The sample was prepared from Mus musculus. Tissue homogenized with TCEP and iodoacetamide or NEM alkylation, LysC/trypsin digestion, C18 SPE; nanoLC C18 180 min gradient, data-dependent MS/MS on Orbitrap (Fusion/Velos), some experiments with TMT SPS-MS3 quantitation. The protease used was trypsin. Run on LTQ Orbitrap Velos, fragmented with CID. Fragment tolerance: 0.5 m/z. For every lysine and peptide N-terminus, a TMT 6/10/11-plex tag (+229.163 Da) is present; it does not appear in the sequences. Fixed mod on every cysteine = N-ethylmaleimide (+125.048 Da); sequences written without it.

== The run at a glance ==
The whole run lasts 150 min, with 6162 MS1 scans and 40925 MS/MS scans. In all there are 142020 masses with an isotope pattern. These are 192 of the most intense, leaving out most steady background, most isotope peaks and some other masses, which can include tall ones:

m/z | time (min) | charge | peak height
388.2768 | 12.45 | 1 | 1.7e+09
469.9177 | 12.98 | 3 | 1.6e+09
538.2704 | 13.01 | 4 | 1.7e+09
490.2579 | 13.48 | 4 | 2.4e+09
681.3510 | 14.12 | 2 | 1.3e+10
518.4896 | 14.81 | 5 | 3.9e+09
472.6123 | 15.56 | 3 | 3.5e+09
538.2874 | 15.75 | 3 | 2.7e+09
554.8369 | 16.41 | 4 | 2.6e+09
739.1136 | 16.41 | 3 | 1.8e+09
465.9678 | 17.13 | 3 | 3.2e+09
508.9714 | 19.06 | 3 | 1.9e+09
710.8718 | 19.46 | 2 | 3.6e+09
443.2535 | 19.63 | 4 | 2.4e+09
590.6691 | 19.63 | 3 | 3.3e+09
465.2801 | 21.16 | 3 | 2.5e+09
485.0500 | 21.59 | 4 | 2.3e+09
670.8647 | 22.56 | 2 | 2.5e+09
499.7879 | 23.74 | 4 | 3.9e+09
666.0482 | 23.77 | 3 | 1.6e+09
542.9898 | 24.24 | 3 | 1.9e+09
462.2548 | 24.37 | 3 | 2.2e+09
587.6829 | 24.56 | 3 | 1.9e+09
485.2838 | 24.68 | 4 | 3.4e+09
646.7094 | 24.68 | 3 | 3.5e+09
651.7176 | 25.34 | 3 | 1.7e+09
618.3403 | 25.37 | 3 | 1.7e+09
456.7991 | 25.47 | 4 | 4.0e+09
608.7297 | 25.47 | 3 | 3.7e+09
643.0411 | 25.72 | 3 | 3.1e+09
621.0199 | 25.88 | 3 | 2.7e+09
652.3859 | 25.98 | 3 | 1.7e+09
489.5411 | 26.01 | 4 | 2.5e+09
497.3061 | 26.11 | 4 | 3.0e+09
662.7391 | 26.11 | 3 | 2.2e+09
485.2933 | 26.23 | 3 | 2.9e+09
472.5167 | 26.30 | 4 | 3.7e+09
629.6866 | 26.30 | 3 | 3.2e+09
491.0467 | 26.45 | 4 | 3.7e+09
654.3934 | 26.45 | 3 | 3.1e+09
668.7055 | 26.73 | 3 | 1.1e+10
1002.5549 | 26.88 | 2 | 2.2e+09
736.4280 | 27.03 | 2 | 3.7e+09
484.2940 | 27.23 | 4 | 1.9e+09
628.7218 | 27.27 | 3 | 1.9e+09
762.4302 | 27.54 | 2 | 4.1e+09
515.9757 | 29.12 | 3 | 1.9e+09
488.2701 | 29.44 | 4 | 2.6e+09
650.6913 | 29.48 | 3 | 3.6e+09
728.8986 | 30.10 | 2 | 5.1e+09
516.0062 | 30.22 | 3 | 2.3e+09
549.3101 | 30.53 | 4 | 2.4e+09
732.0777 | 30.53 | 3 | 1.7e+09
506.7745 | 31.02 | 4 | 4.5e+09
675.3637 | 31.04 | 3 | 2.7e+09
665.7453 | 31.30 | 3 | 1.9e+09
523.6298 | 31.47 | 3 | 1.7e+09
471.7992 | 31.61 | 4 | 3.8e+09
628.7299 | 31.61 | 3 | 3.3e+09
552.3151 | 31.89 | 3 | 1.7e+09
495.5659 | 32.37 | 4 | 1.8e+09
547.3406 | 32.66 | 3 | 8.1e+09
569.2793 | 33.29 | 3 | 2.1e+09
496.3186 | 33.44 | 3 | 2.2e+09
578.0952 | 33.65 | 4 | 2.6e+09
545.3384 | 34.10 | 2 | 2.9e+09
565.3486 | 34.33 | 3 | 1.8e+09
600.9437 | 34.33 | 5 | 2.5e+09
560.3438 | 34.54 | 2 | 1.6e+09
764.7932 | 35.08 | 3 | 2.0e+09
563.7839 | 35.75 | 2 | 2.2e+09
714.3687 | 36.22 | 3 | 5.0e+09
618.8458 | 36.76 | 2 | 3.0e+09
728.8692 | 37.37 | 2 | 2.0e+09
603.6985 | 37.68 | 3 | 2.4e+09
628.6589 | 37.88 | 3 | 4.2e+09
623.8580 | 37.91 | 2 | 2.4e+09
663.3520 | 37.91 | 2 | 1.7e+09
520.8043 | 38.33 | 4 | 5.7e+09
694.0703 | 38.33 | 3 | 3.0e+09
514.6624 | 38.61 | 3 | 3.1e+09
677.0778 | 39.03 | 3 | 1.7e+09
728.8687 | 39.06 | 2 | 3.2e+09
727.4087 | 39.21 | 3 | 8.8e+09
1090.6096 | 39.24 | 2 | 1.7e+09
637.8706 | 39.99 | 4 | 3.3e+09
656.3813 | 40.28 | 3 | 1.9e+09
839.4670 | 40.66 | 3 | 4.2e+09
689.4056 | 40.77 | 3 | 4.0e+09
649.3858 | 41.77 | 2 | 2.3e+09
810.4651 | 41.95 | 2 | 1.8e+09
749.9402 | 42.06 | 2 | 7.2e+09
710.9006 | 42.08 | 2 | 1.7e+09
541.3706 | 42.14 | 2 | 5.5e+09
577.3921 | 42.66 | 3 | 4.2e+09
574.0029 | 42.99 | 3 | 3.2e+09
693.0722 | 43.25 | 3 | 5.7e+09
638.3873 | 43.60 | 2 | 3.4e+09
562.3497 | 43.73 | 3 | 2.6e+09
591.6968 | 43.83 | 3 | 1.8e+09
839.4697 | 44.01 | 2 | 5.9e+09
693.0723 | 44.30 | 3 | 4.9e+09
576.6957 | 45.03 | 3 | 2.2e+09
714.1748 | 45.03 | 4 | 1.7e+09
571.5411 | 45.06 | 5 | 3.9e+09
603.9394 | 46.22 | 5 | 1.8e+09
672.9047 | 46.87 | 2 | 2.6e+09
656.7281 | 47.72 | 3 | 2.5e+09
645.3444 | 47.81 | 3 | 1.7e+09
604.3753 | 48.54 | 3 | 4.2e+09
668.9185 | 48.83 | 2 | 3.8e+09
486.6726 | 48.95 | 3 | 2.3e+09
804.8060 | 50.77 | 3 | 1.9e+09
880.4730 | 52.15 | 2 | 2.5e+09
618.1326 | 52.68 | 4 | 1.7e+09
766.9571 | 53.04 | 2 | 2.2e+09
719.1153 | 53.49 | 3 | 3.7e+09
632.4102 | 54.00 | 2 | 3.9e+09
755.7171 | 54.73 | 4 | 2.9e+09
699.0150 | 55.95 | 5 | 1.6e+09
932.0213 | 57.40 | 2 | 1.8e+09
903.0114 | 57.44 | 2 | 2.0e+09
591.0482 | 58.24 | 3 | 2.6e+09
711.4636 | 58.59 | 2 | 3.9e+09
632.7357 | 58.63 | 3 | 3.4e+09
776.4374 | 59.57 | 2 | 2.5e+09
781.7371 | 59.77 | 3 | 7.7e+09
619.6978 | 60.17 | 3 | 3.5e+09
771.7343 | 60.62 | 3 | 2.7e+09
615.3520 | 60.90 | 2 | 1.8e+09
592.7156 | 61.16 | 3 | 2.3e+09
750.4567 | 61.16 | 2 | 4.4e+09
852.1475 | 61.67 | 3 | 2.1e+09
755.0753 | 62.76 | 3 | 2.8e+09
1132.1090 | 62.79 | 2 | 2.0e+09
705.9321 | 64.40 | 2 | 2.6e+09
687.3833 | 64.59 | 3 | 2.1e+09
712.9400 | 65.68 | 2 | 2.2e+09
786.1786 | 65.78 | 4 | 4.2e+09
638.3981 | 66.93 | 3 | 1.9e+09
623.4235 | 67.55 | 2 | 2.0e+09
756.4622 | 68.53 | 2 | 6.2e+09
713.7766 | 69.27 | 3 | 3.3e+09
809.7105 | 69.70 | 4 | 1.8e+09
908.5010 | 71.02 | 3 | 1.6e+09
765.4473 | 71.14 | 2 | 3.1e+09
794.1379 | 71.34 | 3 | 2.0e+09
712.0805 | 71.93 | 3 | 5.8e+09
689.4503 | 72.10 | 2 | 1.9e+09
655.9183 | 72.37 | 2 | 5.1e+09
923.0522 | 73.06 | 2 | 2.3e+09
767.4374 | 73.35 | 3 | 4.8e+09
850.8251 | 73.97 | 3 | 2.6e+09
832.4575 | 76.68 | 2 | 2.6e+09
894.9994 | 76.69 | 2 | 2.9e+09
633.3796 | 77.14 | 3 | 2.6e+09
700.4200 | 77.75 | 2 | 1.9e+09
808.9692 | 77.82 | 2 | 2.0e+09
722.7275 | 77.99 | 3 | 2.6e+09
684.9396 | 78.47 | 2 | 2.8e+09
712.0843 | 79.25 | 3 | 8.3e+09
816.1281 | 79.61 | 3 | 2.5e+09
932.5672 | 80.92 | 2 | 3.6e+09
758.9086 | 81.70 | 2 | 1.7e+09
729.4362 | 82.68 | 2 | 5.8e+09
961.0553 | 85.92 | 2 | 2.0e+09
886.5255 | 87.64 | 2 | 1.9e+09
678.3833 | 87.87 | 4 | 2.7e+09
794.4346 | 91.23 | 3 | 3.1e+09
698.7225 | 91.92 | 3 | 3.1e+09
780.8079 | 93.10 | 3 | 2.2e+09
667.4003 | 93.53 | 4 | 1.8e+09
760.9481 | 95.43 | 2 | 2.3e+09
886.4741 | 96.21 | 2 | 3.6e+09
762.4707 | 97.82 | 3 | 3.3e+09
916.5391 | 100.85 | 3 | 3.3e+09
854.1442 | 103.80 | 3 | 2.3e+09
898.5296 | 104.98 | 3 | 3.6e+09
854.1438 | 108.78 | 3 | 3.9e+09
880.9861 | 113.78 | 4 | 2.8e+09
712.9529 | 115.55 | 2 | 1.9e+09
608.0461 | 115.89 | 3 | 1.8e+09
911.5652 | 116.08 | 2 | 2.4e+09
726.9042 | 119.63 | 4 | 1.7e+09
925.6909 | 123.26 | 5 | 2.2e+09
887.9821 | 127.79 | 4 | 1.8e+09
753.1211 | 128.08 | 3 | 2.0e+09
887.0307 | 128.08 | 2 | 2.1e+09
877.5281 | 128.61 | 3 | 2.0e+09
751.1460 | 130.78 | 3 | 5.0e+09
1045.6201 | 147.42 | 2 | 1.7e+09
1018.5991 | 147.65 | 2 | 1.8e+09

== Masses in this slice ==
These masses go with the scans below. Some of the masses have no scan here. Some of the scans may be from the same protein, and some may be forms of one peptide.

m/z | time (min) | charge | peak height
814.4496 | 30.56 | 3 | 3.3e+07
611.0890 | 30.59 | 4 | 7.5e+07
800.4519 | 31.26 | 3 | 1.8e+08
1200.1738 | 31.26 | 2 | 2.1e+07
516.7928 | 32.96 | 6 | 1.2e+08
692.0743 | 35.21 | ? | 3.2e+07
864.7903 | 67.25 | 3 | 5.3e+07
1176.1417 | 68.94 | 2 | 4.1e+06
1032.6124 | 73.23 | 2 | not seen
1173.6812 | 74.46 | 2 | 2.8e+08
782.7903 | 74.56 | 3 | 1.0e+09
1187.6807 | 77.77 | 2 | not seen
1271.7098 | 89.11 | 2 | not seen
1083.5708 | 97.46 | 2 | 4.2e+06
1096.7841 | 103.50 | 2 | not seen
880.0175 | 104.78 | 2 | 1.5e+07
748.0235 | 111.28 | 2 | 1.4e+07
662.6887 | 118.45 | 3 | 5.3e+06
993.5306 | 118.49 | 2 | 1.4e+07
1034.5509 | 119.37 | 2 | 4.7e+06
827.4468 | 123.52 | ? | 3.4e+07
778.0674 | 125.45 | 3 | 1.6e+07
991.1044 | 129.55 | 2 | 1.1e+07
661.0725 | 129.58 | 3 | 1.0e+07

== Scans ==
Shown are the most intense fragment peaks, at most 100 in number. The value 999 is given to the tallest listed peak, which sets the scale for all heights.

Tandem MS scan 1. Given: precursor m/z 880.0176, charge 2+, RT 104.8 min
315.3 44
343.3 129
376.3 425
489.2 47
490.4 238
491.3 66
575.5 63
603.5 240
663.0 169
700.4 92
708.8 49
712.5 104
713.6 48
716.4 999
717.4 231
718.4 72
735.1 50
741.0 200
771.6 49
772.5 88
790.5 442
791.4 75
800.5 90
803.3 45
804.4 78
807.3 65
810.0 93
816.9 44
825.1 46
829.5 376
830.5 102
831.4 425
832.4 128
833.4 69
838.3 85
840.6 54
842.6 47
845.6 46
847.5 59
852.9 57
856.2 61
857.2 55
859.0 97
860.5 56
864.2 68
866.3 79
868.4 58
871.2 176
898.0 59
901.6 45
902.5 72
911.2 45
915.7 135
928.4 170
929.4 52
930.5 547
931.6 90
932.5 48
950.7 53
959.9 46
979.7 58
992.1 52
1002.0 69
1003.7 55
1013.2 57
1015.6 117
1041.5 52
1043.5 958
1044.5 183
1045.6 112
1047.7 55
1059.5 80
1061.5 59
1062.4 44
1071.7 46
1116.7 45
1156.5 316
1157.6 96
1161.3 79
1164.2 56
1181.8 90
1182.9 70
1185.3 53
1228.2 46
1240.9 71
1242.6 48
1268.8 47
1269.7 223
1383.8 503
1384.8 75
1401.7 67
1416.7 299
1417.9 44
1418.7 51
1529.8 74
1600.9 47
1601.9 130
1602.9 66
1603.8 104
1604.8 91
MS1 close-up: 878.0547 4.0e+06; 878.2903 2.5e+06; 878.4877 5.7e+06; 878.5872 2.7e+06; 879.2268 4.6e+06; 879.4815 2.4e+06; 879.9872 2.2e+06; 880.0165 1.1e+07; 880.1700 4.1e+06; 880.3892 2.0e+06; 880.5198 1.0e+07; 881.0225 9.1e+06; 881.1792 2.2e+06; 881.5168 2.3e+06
Annotation: 315.3 a1, 343.3 b1, 376.3 y1, 490.4 b2, 491.3 y2, 575.5 a3, 603.5 b3, 716.4 y4, 717.4 y4 M+1, 829.5 y5, 830.5 y5 M+1, 831.4 b4, 832.4 b4 M+1, 871.2 p-H2O²⁺, 930.5 b5, 931.6 b5 M+1, 1015.6 a6, 1043.5 b6, 1044.5 b6 M+1, 1156.5 y7, 1157.6 y7 M+1, 1268.8 b8, 1269.7 y8, 1383.8 b9, 1384.8 b9 M+1, 1416.7 y9, 1417.9 y9 M+1
Top candidate: LFLCVLPQDK
Estimated confidence: secure, 99%

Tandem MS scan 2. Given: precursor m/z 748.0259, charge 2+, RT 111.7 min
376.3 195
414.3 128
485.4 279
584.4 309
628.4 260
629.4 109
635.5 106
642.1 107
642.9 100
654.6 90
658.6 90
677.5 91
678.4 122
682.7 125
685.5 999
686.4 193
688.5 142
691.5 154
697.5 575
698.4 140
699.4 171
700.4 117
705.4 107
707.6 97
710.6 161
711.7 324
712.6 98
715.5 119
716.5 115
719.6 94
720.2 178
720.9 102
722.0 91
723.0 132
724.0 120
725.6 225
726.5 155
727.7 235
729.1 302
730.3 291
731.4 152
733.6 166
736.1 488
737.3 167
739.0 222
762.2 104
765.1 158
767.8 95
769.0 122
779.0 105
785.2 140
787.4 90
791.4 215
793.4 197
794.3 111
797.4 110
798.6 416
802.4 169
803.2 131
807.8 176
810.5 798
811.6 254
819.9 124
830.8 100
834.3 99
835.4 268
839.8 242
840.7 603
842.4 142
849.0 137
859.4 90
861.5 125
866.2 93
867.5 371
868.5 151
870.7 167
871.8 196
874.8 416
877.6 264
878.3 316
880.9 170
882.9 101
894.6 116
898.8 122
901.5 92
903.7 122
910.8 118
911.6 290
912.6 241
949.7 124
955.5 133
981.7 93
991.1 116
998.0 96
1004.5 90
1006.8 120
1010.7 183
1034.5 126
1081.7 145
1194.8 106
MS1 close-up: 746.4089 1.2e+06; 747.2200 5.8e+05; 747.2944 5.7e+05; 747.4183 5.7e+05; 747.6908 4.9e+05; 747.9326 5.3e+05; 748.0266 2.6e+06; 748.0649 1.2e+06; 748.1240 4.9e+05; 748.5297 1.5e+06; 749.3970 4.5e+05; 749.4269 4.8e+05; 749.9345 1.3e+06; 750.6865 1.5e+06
Annotation: 376.3 y1, 414.3 b2, 485.4 b3, 584.4 b4, 685.5 y4, 686.4 y4 M+1, 697.5 b5, 698.4 b5 M+1, 739.0 p-H2O²⁺, 798.6 y5, 810.5 b6, 811.6 b6 M+1, 894.6 y6-NH3, 911.6 y6, 1010.7 y7, 1081.7 y8, 1194.8 y9
Top candidate: ALAVLLPLVK
Estimated confidence: secure, 99%

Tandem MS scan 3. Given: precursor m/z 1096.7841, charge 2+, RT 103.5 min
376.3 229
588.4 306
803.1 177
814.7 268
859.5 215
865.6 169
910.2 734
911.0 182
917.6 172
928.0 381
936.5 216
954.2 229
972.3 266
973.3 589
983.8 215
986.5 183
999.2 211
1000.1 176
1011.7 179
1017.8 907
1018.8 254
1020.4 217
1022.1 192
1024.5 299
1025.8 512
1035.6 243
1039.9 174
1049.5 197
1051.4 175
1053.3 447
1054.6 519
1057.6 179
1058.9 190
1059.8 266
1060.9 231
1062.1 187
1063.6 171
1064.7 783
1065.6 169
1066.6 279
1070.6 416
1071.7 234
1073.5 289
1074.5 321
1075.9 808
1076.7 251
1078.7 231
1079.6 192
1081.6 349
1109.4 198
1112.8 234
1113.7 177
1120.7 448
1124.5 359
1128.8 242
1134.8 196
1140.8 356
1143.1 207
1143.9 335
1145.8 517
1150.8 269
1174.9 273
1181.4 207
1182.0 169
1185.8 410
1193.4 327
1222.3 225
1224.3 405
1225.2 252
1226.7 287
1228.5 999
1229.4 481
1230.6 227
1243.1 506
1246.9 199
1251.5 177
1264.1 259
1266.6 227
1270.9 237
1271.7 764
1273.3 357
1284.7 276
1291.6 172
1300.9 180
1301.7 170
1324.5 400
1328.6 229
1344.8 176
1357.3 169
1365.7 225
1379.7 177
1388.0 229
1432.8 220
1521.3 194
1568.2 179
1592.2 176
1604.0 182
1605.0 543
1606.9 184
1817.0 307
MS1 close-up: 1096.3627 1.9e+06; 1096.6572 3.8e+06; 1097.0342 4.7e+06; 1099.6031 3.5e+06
Annotation: no ion series assigned
Top candidate: unidentified

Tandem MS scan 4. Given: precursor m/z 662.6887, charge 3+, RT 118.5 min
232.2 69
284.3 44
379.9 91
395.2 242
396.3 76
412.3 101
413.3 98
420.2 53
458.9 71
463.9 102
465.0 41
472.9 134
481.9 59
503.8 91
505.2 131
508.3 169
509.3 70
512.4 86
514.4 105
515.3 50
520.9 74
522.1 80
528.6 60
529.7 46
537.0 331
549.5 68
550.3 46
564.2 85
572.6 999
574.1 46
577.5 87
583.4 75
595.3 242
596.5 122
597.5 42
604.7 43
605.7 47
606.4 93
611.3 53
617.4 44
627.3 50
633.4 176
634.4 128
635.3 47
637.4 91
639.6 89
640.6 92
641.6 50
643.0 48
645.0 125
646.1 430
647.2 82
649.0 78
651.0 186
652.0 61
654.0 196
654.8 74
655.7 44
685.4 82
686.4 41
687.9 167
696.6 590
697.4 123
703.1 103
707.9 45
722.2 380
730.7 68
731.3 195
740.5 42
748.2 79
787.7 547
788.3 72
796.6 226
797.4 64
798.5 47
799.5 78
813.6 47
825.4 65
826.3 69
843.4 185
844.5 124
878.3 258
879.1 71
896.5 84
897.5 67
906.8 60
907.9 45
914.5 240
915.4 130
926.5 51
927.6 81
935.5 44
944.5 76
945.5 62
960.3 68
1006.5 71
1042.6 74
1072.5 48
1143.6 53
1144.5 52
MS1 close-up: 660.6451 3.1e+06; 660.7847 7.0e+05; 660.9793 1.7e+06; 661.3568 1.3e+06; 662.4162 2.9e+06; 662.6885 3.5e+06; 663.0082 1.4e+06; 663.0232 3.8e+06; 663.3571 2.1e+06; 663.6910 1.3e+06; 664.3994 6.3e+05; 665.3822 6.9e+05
Annotation: 232.2 y2, 395.2 y3, 396.3 y3 M+1, 508.3 y4, 509.3 y4 M+1, 514.4 b3, 522.1 y9²⁺, 537.0 b7²⁺, 572.6 b8²⁺, 595.3 y5, 596.5 y5 M+1, 633.4 a4, 646.1 b9²⁺, 696.6 b10²⁺, 787.7 b12-H2O²⁺, 796.6 b12²⁺, 843.4 y7, 844.5 y7 M+1, 878.3 b13²⁺, 896.5 y8-H2O, 914.5 y8, 915.4 y8 M+1, 926.5 b6-H2O, 927.6 b6-NH3, 944.5 b6, 1042.6 y9, 1072.5 b7, 1143.6 b8
Top candidate: LGNFPWQAFTSIYGR
Estimated confidence: secure, 99%

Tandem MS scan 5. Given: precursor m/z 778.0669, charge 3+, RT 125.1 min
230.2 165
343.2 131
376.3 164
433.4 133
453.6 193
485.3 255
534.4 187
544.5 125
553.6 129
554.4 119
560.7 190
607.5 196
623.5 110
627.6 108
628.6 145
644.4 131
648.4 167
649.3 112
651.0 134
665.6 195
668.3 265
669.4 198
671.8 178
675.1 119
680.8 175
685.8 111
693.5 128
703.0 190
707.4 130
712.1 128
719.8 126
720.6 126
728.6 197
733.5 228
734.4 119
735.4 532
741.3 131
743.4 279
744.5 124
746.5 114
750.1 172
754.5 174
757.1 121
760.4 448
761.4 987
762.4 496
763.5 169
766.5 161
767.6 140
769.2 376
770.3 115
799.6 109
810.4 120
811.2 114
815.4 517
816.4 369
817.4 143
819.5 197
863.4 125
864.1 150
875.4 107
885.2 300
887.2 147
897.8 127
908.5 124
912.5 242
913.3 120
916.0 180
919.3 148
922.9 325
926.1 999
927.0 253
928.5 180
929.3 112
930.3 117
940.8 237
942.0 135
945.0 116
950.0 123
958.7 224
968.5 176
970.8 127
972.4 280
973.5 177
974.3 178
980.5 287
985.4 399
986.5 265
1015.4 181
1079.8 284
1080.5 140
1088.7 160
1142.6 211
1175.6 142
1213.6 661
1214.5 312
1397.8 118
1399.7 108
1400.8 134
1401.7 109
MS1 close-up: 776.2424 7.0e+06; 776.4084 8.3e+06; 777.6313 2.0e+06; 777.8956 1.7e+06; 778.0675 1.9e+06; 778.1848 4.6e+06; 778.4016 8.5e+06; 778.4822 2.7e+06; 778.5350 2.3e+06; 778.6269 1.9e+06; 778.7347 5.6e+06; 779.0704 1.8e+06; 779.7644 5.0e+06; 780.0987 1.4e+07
Annotation: 343.2 b1, 607.5 y9²⁺, 648.4 b4, 668.3 y5, 680.8 y10²⁺, 703.0 b10²⁺, 761.4 b5, 762.4 b5 M+1, 815.4 y6, 928.5 y7, 929.3 y7 M+1, 958.7 b14²⁺, 985.4 y8, 986.5 y8 M+1, 1079.8 b16²⁺, 1213.6 y9, 1214.5 y9 M+1
Top candidate: LMSSLPNFCGIFNHLER
Estimated confidence: secure, 99%

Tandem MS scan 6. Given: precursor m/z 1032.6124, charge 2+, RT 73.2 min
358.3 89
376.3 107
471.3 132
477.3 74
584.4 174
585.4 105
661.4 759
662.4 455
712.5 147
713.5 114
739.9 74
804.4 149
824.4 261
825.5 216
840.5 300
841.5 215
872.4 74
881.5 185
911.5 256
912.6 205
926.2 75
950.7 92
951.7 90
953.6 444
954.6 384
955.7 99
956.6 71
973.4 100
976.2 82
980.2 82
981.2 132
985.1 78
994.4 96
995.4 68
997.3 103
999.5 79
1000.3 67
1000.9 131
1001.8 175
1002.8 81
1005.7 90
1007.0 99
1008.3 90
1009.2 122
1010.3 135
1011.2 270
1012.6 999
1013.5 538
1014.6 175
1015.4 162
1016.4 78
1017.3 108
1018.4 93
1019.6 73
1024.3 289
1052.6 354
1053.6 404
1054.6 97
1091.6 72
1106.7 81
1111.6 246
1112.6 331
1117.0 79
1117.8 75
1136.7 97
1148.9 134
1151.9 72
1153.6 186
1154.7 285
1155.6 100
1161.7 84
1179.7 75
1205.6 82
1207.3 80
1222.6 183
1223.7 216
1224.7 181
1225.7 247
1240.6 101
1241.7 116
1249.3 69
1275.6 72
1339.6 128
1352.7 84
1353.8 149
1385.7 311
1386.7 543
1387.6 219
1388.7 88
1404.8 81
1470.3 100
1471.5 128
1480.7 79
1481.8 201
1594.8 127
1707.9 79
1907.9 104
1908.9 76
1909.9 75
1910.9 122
Annotation: 358.3 b1, 376.3 y1, 471.3 b2, 477.3 y2, 584.4 b3, 661.4 y4, 712.5 b4, 824.4 y5, 840.5 b5, 911.5 y6, 953.6 b6, 1012.6 y7, 1013.5 y7 M+1, 1052.6 b7, 1111.6 y8, 1136.7 b8-NH3, 1153.6 b8, 1222.6 b9-H2O, 1223.7 b9-NH3, 1224.7 y9, 1352.7 y10, 1385.7 b10-H2O, 1480.7 y11
Top candidate: QLLQQLVTSYPSTK
Estimated confidence: secure, 99%

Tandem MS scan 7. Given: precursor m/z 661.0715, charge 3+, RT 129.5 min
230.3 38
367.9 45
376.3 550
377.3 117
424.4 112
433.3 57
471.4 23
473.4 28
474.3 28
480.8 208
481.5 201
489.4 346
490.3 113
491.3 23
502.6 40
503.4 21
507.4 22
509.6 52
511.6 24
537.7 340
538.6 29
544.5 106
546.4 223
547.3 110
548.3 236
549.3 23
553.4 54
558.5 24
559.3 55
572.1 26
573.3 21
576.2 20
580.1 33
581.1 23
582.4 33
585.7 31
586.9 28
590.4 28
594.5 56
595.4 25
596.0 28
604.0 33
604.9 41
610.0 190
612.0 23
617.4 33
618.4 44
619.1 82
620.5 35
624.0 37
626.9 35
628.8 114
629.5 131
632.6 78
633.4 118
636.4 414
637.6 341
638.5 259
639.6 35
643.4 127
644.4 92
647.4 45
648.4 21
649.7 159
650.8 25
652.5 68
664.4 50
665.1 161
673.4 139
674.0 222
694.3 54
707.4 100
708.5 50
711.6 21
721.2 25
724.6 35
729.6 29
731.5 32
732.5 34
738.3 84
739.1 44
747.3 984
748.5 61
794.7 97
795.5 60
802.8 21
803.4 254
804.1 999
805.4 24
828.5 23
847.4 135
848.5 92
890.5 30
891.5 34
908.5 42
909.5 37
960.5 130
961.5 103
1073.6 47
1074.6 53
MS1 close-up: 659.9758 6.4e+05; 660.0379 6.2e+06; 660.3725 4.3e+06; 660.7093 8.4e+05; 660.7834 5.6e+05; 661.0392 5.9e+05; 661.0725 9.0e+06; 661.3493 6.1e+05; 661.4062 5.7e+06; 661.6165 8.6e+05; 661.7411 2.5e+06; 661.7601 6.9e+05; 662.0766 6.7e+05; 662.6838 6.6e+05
Annotation: 376.3 y1, 377.3 y1 M+1, 480.8 b6²⁺, 489.4 y2, 537.7 b7²⁺, 636.4 y3, 673.4 b10²⁺ or y10²⁺, 707.4 y4, 708.5 y4 M+1, 747.3 b11²⁺, 794.7 y5 or b12-H2O²⁺, 803.4 b12²⁺, 847.4 b5, 848.5 b5 M+1, 908.5 y6, 960.5 b6, 1073.6 b7
Top candidate: YPFPILINSAFLK
Estimated confidence: secure, 99%

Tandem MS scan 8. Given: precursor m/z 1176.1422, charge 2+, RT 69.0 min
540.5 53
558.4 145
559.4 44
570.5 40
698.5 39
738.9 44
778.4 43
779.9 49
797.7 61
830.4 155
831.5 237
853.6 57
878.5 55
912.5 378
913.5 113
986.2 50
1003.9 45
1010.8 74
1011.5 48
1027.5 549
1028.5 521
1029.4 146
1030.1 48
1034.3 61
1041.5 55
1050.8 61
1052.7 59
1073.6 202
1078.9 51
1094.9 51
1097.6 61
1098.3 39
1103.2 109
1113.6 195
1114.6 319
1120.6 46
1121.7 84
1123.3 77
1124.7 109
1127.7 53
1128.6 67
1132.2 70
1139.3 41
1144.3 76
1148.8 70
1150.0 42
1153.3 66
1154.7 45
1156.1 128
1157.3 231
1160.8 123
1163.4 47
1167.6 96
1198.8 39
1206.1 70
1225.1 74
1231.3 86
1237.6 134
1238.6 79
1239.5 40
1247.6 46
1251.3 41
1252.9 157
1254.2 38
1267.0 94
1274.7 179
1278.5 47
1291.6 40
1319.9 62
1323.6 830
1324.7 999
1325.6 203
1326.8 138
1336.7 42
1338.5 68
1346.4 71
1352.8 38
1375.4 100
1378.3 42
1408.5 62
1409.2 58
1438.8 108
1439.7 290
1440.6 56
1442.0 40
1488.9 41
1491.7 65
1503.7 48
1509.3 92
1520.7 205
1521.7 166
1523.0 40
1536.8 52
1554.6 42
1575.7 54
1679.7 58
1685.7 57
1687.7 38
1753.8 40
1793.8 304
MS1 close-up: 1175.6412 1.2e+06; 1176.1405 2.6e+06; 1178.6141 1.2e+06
Annotation: no ion series assigned
Top candidate: not identified

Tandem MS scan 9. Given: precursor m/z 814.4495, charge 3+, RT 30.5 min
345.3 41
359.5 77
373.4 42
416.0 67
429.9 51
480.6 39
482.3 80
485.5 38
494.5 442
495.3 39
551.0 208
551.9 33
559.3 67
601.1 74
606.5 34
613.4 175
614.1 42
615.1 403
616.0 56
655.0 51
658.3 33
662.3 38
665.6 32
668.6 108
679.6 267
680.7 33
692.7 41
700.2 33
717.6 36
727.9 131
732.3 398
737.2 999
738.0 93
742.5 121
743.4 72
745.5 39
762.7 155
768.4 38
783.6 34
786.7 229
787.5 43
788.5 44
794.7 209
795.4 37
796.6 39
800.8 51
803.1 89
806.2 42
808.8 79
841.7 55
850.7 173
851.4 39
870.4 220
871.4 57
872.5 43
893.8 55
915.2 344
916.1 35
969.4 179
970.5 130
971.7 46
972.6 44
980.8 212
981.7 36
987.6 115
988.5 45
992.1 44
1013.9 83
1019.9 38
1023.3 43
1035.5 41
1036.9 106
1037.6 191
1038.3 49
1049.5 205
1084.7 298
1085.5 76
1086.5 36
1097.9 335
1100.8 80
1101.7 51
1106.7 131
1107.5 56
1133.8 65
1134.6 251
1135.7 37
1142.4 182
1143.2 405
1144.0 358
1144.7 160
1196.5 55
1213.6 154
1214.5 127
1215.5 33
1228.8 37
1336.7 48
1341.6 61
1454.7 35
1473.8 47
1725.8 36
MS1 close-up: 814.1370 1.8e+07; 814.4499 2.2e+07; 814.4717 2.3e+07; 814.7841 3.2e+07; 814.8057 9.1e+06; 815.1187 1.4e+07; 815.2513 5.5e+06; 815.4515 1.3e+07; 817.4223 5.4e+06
Annotation: 345.3 y3, 429.9 b4²⁺, 482.3 y4, 494.5 b5²⁺, 551.0 b6²⁺, 613.4 y5, 615.1 b7²⁺, 679.6 b8²⁺, 727.9 y12²⁺ or b9-H2O²⁺, 737.2 b9²⁺, 742.5 y6, 743.4 y6 M+1, 745.5 b3, 786.7 b10²⁺, 850.7 b11²⁺, 870.4 y7, 871.4 y7 M+1, 915.2 b12²⁺, 969.4 y8, 970.5 y8 M+1, 980.8 b13²⁺, 987.6 b5, 988.5 b5 M+1, 1049.5 b14²⁺, 1084.7 b15²⁺ or y9, 1100.8 b6, 1101.7 b6 M+1, 1196.5 y10-NH3, 1213.6 y10, 1214.5 y10 M+1, 1228.8 b7, 1341.6 y11, 1454.7 y12
Top candidate: KASLELQEDVQEMHAVR
Estimated confidence: secure, 99%

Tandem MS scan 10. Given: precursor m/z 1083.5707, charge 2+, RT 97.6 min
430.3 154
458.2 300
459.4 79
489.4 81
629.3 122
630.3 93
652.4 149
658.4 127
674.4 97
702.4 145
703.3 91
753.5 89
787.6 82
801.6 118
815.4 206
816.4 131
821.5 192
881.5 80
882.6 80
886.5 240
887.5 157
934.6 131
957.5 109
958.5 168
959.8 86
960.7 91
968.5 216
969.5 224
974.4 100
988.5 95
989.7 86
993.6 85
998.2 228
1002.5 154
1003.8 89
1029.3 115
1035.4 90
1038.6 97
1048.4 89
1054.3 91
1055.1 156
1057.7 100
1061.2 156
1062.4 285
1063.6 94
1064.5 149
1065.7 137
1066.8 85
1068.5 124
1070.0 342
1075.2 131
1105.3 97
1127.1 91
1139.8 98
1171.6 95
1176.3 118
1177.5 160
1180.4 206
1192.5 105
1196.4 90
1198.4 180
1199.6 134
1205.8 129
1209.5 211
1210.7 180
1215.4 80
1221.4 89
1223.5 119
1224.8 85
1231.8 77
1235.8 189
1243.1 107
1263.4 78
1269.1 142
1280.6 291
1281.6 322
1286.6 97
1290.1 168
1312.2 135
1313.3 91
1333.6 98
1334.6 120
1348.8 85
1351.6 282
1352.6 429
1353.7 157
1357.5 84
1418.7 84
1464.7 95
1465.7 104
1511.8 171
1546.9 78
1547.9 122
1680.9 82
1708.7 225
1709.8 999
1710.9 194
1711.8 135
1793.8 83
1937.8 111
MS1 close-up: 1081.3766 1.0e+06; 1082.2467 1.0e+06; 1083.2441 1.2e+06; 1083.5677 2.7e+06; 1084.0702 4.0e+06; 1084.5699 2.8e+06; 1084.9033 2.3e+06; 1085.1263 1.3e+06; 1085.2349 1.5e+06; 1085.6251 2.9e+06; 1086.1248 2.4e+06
Annotation: 430.3 a1, 458.2 b1, 459.4 b1 M+1, 652.4 y6, 674.4 a3, 702.4 b3, 753.5 y7, 815.4 b4, 816.4 b4 M+1, 881.5 y8, 886.5 b5, 887.5 b5 M+1, 957.5 b6, 968.5 y9, 1064.5 y10-NH3, 1068.5 b7-NH3, 1192.5 y11-NH3, 1198.4 b8, 1199.6 b8 M+1, 1209.5 y11, 1210.7 y11 M+1, 1263.4 y12-NH3, 1280.6 y12, 1333.6 y13-H2O, 1334.6 y13-NH3, 1351.6 y13, 1464.7 y14, 1465.7 y14 M+1, 1708.7 y16
Top candidate: CPFLAAQLSQTGSSVFR
Estimated confidence: secure, 99%

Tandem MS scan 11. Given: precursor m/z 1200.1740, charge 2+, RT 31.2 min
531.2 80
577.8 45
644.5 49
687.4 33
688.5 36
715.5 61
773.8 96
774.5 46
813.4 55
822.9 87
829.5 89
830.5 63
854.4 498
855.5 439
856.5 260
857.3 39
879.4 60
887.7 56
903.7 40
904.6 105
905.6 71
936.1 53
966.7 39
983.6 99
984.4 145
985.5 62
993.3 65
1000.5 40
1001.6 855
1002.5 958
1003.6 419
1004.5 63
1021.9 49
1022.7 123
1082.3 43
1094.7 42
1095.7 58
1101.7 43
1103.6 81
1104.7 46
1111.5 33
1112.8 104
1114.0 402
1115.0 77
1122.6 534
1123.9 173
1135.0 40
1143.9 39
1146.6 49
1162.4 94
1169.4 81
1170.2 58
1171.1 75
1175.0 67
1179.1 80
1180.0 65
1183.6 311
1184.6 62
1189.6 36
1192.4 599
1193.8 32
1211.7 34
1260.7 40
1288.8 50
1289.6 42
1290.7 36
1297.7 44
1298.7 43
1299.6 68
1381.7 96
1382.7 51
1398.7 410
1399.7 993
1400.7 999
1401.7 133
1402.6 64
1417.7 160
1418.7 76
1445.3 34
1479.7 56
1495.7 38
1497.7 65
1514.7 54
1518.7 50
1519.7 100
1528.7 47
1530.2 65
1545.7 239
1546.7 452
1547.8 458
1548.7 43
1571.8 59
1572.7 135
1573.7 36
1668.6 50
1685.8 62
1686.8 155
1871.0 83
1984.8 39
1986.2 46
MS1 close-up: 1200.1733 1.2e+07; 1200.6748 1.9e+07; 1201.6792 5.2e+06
Annotation: 531.2 y4, 644.5 y5, 687.4 a2, 715.5 b2, 829.5 b3, 854.4 y7, 983.6 y8 or b5-H2O, 984.4 b5-NH3, 985.5 b5-NH3 M+1, 1001.6 b5, 1111.5 y9, 1189.6 b7, 1260.7 a8, 1288.8 b8, 1297.7 y11, 1298.7 y11 M+1, 1381.7 y12-NH3, 1382.7 y12-NH3 M+1, 1398.7 y12, 1399.7 b9-NH3, 1400.7 b9-NH3 M+1, 1495.7 y13-H2O, 1528.7 b10-NH3, 1545.7 b10
Top candidate: QKNGDTSVQEPLLNLER
Estimated confidence: secure, 99%

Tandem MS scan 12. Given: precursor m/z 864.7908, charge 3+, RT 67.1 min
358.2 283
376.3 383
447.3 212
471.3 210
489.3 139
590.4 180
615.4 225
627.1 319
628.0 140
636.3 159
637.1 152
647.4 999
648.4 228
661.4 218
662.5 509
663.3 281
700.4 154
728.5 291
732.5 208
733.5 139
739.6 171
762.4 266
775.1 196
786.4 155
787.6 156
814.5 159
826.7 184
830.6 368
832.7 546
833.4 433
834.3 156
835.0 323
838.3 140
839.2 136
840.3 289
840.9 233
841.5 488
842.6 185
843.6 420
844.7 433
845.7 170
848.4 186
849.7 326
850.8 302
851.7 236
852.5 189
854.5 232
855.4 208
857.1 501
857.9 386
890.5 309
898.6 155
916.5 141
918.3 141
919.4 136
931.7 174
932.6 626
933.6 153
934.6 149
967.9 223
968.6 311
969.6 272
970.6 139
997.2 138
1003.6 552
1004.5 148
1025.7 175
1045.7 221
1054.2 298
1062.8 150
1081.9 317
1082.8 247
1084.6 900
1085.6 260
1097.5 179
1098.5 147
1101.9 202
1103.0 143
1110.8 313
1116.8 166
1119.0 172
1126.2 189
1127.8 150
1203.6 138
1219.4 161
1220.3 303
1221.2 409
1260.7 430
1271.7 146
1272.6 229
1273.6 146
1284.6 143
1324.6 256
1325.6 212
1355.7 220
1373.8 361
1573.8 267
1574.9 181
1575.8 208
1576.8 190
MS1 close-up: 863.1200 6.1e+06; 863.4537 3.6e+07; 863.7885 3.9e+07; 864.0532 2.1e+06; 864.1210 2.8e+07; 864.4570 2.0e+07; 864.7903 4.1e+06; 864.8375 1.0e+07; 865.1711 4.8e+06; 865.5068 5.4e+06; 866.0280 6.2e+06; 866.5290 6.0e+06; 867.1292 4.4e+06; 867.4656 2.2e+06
Annotation: no ion series assigned
Top candidate: unidentified

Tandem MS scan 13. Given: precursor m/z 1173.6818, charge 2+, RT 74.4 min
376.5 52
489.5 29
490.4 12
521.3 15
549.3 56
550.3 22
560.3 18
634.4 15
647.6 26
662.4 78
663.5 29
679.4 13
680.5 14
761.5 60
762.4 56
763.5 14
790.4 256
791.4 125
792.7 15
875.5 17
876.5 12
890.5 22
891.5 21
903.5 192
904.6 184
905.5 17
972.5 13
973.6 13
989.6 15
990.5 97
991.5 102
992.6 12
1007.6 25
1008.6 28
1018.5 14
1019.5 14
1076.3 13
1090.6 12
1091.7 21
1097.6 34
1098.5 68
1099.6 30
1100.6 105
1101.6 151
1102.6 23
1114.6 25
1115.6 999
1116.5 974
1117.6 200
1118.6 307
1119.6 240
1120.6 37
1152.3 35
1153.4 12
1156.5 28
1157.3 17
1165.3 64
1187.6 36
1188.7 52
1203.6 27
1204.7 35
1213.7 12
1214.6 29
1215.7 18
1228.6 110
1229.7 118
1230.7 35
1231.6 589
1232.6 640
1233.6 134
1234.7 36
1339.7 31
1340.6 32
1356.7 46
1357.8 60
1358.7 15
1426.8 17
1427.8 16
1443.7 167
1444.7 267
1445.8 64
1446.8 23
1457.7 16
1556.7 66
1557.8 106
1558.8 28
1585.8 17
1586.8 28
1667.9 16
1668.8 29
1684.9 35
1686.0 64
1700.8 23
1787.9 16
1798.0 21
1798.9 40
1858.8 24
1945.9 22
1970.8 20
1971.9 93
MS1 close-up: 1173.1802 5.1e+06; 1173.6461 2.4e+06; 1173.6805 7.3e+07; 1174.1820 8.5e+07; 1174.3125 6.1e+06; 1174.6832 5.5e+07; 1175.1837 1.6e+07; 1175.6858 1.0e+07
Annotation: 521.3 a3, 549.3 b3, 550.3 b3 M+1, 560.3 y3, 662.4 b4, 663.5 b4 M+1, 761.5 y5, 790.4 b5, 791.4 b5 M+1, 890.5 y6, 903.5 b6, 972.5 b7-H2O, 990.5 b7, 1018.5 y7, 1097.6 y8-H2O, 1098.5 y8-NH3, 1099.6 y8-NH3 M+1, 1100.6 b8-H2O, 1101.6 b8-NH3, 1102.6 b8-NH3 M+1, 1115.6 y8, 1118.6 b8, 1119.6 b8 M+1, 1203.6 a9, 1213.7 b9-H2O, 1214.6 b9-NH3, 1215.7 b9-NH3 M+1, 1228.6 y9, 1231.6 b9, 1339.7 y10-NH3, 1340.6 y10-NH3 M+1, 1356.7 y10, 1443.7 y11, 1556.7 y12, 1557.8 a12, 1585.8 b12, 1684.9 y13, 1798.0 y14
Top candidate: ATFLQISQIPQENSAIK
Estimated confidence: secure, 99%

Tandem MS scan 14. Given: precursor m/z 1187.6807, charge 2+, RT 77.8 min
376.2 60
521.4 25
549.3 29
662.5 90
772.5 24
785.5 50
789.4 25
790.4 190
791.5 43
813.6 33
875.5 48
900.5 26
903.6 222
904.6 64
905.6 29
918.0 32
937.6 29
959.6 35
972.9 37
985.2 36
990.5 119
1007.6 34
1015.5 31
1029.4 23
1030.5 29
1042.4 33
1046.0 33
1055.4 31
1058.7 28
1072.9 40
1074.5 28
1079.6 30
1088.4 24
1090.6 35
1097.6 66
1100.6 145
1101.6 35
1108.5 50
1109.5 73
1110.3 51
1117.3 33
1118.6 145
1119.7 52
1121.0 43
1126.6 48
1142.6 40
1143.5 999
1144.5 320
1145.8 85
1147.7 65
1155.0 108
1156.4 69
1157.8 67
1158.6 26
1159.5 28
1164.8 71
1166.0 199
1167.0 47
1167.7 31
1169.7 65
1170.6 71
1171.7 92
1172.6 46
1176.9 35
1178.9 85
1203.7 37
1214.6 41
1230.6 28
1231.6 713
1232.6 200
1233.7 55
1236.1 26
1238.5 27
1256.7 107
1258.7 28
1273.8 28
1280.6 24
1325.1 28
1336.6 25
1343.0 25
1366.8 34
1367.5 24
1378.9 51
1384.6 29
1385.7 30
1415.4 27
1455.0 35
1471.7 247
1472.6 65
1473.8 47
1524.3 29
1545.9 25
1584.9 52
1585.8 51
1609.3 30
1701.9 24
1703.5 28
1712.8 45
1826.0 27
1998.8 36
Relative to scan 13, this peptide measures about 28.00 Da heavier. The peaks in common include scan 13's b3, b4, b5, b6, b7, b8 and b9. Moved by the same mass: that scan's y5 to 789.4, y8 to 1143.5, y9 to 1256.7, y10 to 1384.6, y11 to 1471.7.
Annotation: 376.2 y1, 521.4 a3, 549.3 b3, 662.5 b4, 789.4 y5, 790.4 b5, 791.5 b5 M+1, 875.5 a6, 900.5 y6-H2O, 903.6 b6, 904.6 b6 M+1, 990.5 b7, 1100.6 b8-H2O, 1118.6 b8, 1119.7 b8 M+1, 1126.6 y8-NH3, 1143.5 y8, 1144.5 y8 M+1, 1178.9 p-H2O²⁺, 1203.7 a9, 1214.6 b9-NH3, 1231.6 b9, 1232.6 b9 M+1, 1256.7 y9, 1366.8 y10-H2O, 1384.6 y10, 1385.7 y10 M+1, 1471.7 y11, 1472.6 y11 M+1, 1584.9 y12, 1712.8 y13, 1826.0 y14
Top candidate: ATFLQISQIPQENS[Formyl]AIK
Estimated confidence: probable, 85%

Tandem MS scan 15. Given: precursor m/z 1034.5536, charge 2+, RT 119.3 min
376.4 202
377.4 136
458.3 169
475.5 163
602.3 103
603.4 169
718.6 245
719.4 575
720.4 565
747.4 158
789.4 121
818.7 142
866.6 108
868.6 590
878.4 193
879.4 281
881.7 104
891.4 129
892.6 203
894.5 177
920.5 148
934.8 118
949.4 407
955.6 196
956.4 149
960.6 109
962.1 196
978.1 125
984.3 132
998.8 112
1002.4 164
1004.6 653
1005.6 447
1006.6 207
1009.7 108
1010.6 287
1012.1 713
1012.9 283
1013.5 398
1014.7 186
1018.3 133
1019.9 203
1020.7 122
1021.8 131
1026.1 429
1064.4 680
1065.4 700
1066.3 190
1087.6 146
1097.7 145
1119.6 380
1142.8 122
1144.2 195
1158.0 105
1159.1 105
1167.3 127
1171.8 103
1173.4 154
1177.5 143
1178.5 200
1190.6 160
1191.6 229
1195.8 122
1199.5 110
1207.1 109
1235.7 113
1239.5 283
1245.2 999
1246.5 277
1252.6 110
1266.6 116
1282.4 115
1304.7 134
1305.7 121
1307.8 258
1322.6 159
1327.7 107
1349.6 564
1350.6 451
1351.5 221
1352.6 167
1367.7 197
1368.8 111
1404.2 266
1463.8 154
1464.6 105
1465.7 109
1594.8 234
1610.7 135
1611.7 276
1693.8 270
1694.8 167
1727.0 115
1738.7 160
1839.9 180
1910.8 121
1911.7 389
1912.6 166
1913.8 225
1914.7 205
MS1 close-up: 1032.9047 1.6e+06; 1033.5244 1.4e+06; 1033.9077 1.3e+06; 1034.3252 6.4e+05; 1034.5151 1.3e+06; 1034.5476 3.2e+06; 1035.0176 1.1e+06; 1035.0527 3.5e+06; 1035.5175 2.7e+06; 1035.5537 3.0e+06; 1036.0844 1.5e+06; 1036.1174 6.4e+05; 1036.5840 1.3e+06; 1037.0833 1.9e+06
Annotation: 458.3 y2-NH3, 719.4 y4, 747.4 b5, 878.4 b6, 891.4 y6, 949.4 b7, 1004.6 y7, 1005.6 y7 M+1, 1064.4 b8, 1119.6 y8, 1177.5 b9, 1190.6 y9, 1349.6 b11, 1350.6 b11 M+1
Top candidate: TAMS[Formyl]VMADLGDLMVK
Estimated confidence: uncertain, 50%
Alternative assignments: T[Formyl]AMSVMADLGDLMVK - outside chance, 25%

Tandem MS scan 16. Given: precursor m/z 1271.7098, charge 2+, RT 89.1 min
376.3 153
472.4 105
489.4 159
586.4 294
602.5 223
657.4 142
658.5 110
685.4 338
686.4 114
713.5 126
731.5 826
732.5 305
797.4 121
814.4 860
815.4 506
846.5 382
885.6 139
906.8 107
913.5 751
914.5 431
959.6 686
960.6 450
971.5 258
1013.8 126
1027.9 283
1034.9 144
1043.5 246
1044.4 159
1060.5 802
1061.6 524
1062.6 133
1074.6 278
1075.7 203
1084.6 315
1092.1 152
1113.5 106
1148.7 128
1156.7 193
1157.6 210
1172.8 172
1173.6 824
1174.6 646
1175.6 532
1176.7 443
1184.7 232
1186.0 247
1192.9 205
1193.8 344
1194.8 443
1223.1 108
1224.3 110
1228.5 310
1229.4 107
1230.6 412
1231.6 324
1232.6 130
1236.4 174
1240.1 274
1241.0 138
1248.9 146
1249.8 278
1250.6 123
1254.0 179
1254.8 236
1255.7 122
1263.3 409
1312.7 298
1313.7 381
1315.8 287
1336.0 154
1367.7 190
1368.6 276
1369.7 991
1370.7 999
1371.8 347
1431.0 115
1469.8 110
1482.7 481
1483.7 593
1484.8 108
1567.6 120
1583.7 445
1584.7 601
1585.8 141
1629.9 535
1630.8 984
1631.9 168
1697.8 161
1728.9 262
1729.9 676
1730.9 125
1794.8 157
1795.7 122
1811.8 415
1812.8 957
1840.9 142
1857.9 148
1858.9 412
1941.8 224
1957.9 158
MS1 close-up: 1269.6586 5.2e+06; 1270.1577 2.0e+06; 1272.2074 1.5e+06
Annotation: 376.3 y1, 489.4 y2, 586.4 b3, 602.5 y3, 685.4 b4 or y10²⁺, 713.5 y4-H2O, 731.5 y4, 732.5 y4 M+1, 797.4 b5-NH3, 814.4 b5, 815.4 b5 M+1, 846.5 y5, 913.5 b6, 914.5 b6 M+1, 959.6 y6, 960.6 y6 M+1, 1043.5 b7-NH3, 1044.4 b7-NH3 M+1, 1060.5 b7, 1061.6 b7 M+1, 1074.6 y7, 1075.7 y7 M+1, 1156.7 b8-NH3, 1157.6 y8-H2O, 1173.6 b8, 1174.6 b8 M+1, 1230.6 b9, 1231.6 b9 M+1, 1312.7 y9, 1367.7 b10, 1369.7 y10, 1370.7 y10 M+1, 1482.7 y11, 1583.7 b12, 1629.9 y12, 1728.9 y13, 1794.8 b14-NH3, 1795.7 b14-NH3 M+1, 1811.8 b14, 1857.9 y14
Top candidate: NQNVEVFLGHTDIDELLK
Estimated confidence: secure, 99%

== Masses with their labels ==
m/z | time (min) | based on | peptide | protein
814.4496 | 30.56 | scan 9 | KASLELQEDVQEMHAVR | Alas1
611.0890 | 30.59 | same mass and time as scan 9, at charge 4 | KASLELQEDVQEMHAVR | Alas1
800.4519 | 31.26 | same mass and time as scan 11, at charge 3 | QKNGDTSVQEPLLNLER | Mrps34
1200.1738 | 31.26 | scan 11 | QKNGDTSVQEPLLNLER | Mrps34
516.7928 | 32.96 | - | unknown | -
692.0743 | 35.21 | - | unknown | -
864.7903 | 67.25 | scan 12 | unknown | -
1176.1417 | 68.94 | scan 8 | unknown | -
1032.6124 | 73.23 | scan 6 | QLLQQLVTSYPSTK | Ints7
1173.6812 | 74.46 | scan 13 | ATFLQISQIPQENSAIK | Agpat2
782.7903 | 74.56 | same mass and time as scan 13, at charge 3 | ATFLQISQIPQENSAIK | Agpat2
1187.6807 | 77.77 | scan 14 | ATFLQISQIPQENS[Formyl]AIK | Agpat2
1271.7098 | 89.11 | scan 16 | NQNVEVFLGHTDIDELLK | C1rl
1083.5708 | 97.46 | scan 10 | CPFLAAQLSQTGSSVFR | Alas1
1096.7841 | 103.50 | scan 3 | unknown | -
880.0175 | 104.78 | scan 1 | LFLCVLPQDK | Tbc1d5
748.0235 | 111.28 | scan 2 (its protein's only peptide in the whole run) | ALAVLLPLVK | Map3k6 (rests on one peptide)
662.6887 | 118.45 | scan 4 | LGNFPWQAFTSIYGR | C1rl
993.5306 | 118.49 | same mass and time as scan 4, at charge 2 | LGNFPWQAFTSIYGR | C1rl
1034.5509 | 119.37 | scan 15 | TAMS[Formyl]VMADLGDLMVK (only a guess) | Agpat2, if the peptide is right
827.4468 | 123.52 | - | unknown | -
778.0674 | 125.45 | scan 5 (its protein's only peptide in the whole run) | LMSSLPNFCGIFNHLER | Qki (rests on one peptide)
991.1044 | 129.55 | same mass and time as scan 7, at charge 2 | YPFPILINSAFLK | Ints7
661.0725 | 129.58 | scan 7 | YPFPILINSAFLK | Ints7

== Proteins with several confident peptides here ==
- Scans 4 and 16: 2 peptides of Complement C1r subcomponent-like protein (C1rl, Q3UZ09). These scans cover residues 248-262 and 291-308 of its 482 residues.
- Scans 6 and 7: 2 peptides of Integrator complex subunit 7 (Ints7, Q7TQK1). These scans cover residues 55-67 and 216-229 of its 966 residues.
- Scans 9 and 10: 2 peptides of 5-aminolevulinate synthase, non-specific, mitochondrial (Alas1, Q8VC19). These scans cover residues 110-143 of its 642 residues.